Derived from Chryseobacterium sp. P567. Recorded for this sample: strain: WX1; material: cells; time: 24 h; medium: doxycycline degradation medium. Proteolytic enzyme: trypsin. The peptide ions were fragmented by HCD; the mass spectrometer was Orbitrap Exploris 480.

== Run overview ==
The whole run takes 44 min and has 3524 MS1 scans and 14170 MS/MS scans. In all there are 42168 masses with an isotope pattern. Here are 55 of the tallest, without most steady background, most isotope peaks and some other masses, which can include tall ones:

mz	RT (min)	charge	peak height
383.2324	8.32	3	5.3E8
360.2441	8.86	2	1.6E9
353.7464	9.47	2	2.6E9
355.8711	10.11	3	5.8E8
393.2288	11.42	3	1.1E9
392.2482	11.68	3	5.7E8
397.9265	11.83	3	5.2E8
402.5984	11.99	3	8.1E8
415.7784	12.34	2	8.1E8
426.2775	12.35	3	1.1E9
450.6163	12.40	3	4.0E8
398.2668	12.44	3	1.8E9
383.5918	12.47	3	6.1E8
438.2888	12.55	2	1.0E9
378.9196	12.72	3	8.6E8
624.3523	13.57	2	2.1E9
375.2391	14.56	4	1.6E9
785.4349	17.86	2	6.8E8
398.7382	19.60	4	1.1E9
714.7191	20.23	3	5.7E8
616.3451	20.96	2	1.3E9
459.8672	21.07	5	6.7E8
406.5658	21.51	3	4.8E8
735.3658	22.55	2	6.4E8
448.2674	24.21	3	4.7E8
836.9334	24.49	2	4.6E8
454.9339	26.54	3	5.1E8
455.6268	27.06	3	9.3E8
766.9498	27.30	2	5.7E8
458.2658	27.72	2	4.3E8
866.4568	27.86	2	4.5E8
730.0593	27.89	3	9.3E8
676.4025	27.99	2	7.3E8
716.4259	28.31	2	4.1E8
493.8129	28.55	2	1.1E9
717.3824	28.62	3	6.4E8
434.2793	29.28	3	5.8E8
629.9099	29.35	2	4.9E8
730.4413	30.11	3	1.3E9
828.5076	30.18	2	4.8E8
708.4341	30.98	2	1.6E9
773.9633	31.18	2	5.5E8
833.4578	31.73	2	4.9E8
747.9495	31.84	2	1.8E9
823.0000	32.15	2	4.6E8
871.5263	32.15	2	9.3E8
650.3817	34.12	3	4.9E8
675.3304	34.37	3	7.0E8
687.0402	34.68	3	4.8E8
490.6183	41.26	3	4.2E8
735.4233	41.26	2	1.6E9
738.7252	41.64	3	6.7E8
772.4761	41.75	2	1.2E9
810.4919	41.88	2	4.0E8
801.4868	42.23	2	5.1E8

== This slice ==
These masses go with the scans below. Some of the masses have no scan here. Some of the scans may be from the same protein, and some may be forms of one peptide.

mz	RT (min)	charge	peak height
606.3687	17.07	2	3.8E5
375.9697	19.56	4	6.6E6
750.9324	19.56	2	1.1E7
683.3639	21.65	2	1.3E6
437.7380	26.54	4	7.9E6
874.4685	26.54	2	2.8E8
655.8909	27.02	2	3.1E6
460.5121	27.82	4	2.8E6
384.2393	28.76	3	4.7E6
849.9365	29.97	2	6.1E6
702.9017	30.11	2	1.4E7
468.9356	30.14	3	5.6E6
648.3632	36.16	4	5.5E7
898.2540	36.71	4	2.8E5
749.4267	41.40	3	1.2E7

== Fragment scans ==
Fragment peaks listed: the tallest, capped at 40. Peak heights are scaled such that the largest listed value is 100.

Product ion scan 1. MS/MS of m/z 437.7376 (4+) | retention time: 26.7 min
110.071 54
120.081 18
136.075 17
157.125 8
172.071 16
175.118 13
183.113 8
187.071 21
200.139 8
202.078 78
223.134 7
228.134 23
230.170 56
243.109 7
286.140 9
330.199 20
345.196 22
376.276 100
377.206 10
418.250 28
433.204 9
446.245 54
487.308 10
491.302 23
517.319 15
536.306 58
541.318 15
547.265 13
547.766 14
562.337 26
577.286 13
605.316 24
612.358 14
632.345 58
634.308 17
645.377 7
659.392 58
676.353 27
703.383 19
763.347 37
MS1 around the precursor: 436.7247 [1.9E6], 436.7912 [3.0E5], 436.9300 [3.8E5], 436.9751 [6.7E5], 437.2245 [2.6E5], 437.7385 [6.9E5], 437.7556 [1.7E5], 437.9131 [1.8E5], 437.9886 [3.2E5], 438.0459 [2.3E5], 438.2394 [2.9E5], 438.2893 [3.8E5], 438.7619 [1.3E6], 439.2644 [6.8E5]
Fragment annotation: y1 (376.276), y2 (491.302), y3 (562.337), y4 (659.392), y4++ (330.199), b1 (345.196), b2 (446.245), b3 (577.286), b4 (634.308), b5 (763.347), a2 (418.250), int. GEV (286.140), cleaved tag (230.170)
Possible peptides:
1) (+229.16)-DTMGEVQVPADK(+229.16), probability 99%

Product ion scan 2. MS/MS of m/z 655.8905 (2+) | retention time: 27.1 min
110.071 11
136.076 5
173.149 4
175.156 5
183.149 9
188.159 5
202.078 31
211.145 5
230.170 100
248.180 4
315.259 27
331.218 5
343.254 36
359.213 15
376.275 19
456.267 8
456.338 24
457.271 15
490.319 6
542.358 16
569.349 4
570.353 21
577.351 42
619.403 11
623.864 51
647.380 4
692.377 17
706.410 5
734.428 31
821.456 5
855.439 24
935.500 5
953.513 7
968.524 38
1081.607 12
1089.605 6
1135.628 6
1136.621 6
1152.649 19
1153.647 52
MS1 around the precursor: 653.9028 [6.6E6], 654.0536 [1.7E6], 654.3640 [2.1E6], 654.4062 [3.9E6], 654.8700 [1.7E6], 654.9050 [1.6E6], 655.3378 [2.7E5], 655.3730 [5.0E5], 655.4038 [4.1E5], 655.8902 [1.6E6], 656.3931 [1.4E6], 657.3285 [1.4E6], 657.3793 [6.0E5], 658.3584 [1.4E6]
Fragment annotation: y1 (376.275), y2 (490.319), y3 (577.351), y4 (692.377), y5 (855.439), y6 (968.524), b1 (343.254), b2 (456.338), b3 (619.403), b4 (734.428), b5 (821.456), b6 (935.500), a1 (315.259), precursor-NH3++ (647.380), imm(Y) (136.076), cleaved tag (230.170)
Possible peptides:
1) (+229.16)-ILYDSNK(+229.16), probability 80%
2) (+229.16)-LIYDSNK(+229.16), probability 15%
Mass alone cannot separate the I and L versions.

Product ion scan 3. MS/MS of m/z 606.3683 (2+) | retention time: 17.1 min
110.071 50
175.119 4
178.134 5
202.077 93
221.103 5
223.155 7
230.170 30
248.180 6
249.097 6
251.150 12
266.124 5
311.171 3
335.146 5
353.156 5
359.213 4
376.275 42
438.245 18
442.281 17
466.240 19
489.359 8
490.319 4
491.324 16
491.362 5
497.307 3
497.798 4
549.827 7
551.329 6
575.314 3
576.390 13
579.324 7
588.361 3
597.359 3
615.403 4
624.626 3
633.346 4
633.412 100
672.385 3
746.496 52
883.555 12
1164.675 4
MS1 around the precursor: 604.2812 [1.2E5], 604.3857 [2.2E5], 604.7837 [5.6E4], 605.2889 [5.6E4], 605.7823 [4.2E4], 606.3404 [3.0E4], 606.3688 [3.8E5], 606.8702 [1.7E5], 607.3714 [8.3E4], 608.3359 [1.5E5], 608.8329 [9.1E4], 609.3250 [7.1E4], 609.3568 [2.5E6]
Fragment annotation: y1 (376.275), y2 (489.359), y3 (576.390), y4 (633.412), y5 (746.496), y6 (883.555), y6++ (442.281), y8++ (549.827), b4 (466.240), b5 (579.324), y4-H2O (615.403), y7-H2O++ (497.307), y7-NH3++ (497.798), b3-H2O (311.171), a4 (438.245), a5 (551.329), precursor-H2O++ (597.359), int. HL-CO (223.155), int. HL (251.150), int. QH (266.124), int. SQH-H2O (335.146), int. SQH (353.156), imm(H) (110.071), cleaved tag (230.170)
Possible peptides:
1) LSQHLGSIK(+229.16), probability 99%

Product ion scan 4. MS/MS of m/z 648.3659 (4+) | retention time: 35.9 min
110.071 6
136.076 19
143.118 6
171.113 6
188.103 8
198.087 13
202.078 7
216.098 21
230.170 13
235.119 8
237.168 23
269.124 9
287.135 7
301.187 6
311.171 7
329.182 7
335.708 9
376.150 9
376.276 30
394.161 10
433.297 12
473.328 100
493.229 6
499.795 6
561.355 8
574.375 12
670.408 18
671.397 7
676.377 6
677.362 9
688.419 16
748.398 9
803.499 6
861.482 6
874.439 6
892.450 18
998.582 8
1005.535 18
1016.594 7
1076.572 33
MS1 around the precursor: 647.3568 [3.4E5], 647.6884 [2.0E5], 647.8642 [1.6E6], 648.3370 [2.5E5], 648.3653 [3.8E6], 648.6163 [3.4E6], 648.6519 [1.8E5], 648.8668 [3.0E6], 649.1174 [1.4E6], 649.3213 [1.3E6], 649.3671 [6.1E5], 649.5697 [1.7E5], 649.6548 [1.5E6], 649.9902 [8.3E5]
Fragment annotation: y1 (376.276), y2 (473.328), y2++ (237.168), y3 (574.375), y4 (688.419), y8 (1016.594), b2 (216.098), b3 (329.182), b6 (676.377), b8 (892.450), b9 (1005.535), b10 (1076.572), y4-H2O (670.408), y4-NH3 (671.397), y4-H2O++ (335.708), y8-H2O (998.582), y8-H2O++ (499.795), b2-H2O (198.087), b3-H2O (311.171), b8-H2O (874.439), a2 (188.103), a3 (301.187), int. LG-CO (143.118), int. LG (171.113), int. PH (235.119), int. GGTA (287.135), int. PHLSEL (677.362), imm(H) (110.071), cleaved tag (230.170)
Possible peptides:
1) NTLPHLSELALGGTAVGTGLNTPK(+229.16), probability 90%

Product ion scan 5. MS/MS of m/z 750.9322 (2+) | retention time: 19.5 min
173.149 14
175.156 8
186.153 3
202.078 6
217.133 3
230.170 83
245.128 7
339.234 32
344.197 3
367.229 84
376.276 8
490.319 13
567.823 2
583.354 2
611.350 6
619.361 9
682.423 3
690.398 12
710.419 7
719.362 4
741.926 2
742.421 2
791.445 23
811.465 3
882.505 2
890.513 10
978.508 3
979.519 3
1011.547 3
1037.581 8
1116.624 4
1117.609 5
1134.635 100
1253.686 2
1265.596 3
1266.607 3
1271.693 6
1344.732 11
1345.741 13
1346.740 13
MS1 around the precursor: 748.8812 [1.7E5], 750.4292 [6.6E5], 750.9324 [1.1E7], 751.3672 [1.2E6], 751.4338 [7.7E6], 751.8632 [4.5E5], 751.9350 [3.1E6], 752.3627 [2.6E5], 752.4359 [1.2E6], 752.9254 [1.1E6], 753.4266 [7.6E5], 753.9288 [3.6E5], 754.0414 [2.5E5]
Fragment annotation: y1 (376.276), y2 (490.319), y3 (619.361), y4 (690.398), y5 (791.445), y6 (890.513), y7 (1037.581), y8 (1134.635), y8++ (567.823), b1 (367.229), b3 (611.350), b4 (710.419), b5 (811.465), b6 (882.505), b7 (1011.547), y8-H2O (1116.624), y8-NH3 (1117.609), a1 (339.234), a3 (583.354), a4 (682.423), precursor-H2O++ (741.926), precursor-NH3++ (742.421), int. PF-CO (217.133), int. PF (245.128), int. PFV (344.197), cleaved tag (230.170)
Possible peptides:
1) (+229.16)-HPFVTAENK(+229.16), probability 99%

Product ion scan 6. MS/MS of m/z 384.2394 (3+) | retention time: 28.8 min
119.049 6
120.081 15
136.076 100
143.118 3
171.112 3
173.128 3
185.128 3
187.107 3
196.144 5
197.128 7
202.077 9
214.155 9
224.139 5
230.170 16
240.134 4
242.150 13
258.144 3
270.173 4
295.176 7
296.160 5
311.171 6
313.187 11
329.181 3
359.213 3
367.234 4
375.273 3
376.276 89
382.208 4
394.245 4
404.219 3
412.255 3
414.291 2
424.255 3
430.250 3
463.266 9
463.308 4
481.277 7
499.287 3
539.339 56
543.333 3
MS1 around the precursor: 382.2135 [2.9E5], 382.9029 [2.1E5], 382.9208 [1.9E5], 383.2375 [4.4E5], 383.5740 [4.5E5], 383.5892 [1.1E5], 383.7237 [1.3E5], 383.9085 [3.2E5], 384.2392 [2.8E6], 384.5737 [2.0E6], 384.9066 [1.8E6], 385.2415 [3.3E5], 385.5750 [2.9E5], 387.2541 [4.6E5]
Fragment annotation: y1 (376.276), y2 (539.339), y2++ (270.173), b2 (242.150), b3 (313.187), b4 (412.255), b5 (499.287), b2-H2O (224.139), b3-H2O (295.176), b3-NH3 (296.160), b4-H2O (394.245), b5-H2O (481.277), a2 (214.155), int. AV-CO (143.118), int. AV (171.112), int. LA (185.128), int. VS (187.107), int. AVS-H2O (240.134), int. AVS (258.144), imm(Y) (136.076), cleaved tag (230.170)
Possible peptides:
1) QLAVSLYK(+229.16), probability 99%

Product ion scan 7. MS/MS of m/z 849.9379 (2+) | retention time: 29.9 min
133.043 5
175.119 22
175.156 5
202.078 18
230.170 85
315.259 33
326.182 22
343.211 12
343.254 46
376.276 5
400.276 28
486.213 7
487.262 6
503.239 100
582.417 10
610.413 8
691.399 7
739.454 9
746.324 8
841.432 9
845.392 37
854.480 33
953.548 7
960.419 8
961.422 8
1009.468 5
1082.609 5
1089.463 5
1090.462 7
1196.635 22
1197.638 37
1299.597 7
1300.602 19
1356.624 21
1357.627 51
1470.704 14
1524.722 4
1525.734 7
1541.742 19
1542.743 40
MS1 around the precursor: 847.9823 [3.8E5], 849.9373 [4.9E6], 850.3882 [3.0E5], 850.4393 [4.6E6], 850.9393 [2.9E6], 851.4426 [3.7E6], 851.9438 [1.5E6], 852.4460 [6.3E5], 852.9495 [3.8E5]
Fragment annotation: y1 (175.119), y3 (343.211), y4 (503.239), y7 (746.324), y8 (845.392), y9 (960.419), y10 (1089.463), y12 (1299.597), y13 (1356.624), b1 (343.254), b2 (400.276), b4 (610.413), b5 (739.454), b6 (854.480), b7 (953.548), b10 (1196.635), y3-NH3 (326.182), y4-NH3 (486.213), a1 (315.259), a4 (582.417), imm(C(cam)) (133.043), cleaved tag (230.170), y9 13C (961.422)
Possible peptides:
1) (+229.16)-LGPIEDVGADC(+57.02)PAR, probability 99%

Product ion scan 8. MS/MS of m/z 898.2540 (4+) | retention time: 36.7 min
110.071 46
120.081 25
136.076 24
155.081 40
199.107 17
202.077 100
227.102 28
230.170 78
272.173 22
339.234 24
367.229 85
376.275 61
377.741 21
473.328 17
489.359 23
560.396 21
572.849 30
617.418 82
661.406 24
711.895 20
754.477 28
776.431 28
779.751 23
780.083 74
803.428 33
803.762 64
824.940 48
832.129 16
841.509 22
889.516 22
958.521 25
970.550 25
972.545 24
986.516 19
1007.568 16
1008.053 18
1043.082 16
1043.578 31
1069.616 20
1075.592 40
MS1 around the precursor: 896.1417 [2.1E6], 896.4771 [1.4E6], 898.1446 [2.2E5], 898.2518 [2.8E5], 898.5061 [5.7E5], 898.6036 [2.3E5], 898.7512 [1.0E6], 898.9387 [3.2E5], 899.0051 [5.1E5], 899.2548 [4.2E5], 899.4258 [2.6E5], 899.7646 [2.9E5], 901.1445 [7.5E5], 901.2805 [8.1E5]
Fragment annotation: y1 (376.275), y2 (489.359), y3 (560.396), y4 (617.418), y5 (754.477), y5++ (377.741), y6 (841.509), y7 (970.550), y8 (1069.616), b1 (367.229), b14++ (1007.568), b15++ (1043.082), b17+++ (779.751), b18+++ (803.428), a1 (339.234), imm(H) (110.071), imm(F) (120.081), cleaved tag (230.170), b18+++ 13C (803.762), b15++ 13C (1043.578)
Possible peptides:
1) (+229.16)-HPFVTAENK(+229.16)FEALAAHDAIVESHGALK(+229.16), probability 90%

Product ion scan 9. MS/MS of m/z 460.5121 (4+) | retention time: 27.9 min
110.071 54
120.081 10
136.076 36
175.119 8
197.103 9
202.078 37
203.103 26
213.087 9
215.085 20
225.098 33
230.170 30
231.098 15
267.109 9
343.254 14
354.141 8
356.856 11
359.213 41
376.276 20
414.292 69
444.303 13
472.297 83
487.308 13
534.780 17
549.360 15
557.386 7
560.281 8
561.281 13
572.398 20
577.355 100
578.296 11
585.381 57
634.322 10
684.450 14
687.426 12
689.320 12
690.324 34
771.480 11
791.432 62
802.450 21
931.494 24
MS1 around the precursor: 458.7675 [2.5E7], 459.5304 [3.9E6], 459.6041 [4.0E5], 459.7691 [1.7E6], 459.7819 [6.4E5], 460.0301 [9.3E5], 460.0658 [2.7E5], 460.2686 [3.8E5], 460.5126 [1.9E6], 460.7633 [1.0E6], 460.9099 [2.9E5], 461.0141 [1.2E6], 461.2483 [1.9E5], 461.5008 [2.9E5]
Fragment annotation: y1 (376.276), y3 (572.398), y4 (687.426), y5 (802.450), y6 (931.494), y7++ (534.780), y7+++ (356.856), y8++ (578.296), b1 (359.213), b2 (472.297), b3 (585.381), b4 (684.450), b5 (771.480), b9++ (634.322), a2 (444.303), a3 (557.386), int. SH-CO (197.103), int. SH (225.098), int. HE (267.109), int. SHE (354.141), imm(H) (110.071), cleaved tag (230.170)
Possible peptides:
1) (+229.16)-ELIVSHEDDLT(-18.01)K(+229.16), probability 85%

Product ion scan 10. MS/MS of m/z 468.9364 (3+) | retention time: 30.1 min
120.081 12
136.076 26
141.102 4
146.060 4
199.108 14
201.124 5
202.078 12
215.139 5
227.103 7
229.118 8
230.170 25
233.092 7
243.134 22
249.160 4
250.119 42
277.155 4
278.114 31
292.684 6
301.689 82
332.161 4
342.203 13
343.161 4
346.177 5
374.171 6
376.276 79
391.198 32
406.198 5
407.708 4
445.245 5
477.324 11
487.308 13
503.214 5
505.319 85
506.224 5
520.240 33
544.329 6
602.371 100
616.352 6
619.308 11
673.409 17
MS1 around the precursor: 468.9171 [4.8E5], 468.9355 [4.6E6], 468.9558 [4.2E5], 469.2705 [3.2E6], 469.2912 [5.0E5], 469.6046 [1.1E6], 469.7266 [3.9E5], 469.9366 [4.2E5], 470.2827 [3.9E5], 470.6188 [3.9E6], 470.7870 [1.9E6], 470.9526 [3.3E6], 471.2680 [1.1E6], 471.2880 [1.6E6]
Fragment annotation: y1 (376.276), y2 (505.319), y3 (602.371), y3++ (301.689), y4 (673.409), b2 (278.114), b3 (391.198), b4 (520.240), b5 (619.308), y2-H2O (487.308), y3-H2O++ (292.684), b3-NH3 (374.171), b4-NH3 (503.214), a2 (250.119), int. PE-CO (199.108), int. EV-CO (201.124), int. IE-CO (215.139), int. PE (227.103), int. EV (229.118), int. IE (243.134), int. YI-CO (249.160), int. YI (277.155), int. IEV (342.203), int. YIE (406.198), imm(Y) (136.076), cleaved tag (230.170)
Possible peptides:
1) NYIEVIAPEK(+229.16), probability 99%

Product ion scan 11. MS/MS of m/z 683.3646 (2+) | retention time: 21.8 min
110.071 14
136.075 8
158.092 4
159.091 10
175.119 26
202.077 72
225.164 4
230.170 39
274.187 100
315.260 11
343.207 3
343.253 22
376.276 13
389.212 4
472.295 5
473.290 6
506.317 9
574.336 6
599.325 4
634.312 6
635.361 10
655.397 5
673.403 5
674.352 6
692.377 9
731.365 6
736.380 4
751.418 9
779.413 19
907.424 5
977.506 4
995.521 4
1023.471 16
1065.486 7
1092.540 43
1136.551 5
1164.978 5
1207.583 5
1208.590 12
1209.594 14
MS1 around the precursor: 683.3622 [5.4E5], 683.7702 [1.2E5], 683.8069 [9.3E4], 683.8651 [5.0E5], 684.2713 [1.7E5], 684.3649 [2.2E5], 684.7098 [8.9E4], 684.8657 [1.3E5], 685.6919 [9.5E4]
Fragment annotation: y1 (175.119), y2 (274.187), y3 (389.212), y6 (674.352), y7 (731.365), y9 (1023.471), b1 (343.253), b2 (506.317), b3 (635.361), b4 (692.377), b5 (779.413), b7 (977.506), b8 (1092.540), y1-NH3 (158.092), a1 (315.260), a5 (751.418), imm(Y) (136.075), cleaved tag (230.170)
Possible peptides:
1) (+229.16)-IYEGSPTN(+0.98)VR, probability 99%

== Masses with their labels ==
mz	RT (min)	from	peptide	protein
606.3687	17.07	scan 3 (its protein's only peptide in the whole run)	LSQHLGSIK(+229.16)	DNA recombination protein RmuC (A0A411DNS2) (rests on one peptide)
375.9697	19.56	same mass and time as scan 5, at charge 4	(+229.16)-HPFVTAENK(+229.16)	fumC
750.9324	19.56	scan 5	(+229.16)-HPFVTAENK(+229.16)	fumC
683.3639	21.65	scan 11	(+229.16)-IYEGSPTN(+0.98)VR	TerD family protein (A0A411DPV6)
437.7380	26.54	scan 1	(+229.16)-DTMGEVQVPADK(+229.16)	fumC
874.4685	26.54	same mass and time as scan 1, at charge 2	(+229.16)-DTMGEVQVPADK(+229.16)	fumC
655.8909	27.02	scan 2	(+229.16)-ILYDSNK(+229.16) (I or L uncertain)	TerD family protein (A0A411DPV6)
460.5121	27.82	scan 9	(+229.16)-ELIVSHEDDLT(-18.01)K(+229.16)	Ribonuclease E/G (A0A411DN56)
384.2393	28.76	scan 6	QLAVSLYK(+229.16)	fumC
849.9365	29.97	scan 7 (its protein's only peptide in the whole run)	(+229.16)-LGPIEDVGADC(+57.02)PAR	Uncharacterized protein (A0A411DPQ5) (rests on one peptide)
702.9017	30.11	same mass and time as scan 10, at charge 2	NYIEVIAPEK(+229.16)	Ribonuclease E/G (A0A411DN56)
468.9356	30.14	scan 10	NYIEVIAPEK(+229.16)	Ribonuclease E/G (A0A411DN56)
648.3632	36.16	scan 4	NTLPHLSELALGGTAVGTGLNTPK(+229.16)	fumC
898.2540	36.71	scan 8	(+229.16)-HPFVTAENK(+229.16)FEALAAHDAIVESHGALK(+229.16)	fumC
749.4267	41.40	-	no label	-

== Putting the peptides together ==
- Scans 1, 4, 5, 6 and 8: 5 peptides of Fumarate hydratase class II (fumC, A0A411DP64, Chryseobacterium indologenes). These scans cover residues 8-19, 217-240 and 256-290 of its 464 residues.
- Scans 2 and 11: 2 peptides of TerD family protein (EU348_14705, A0A411DPV6, Chryseobacterium indologenes). These scans cover residues 53-59 and 135-144 of its 202 residues.
- Scans 9 and 10: 2 peptides of Ribonuclease E/G (EU348_11650, A0A411DN56, Chryseobacterium indologenes). These scans cover residues 4-15 and 263-272 of its 519 residues.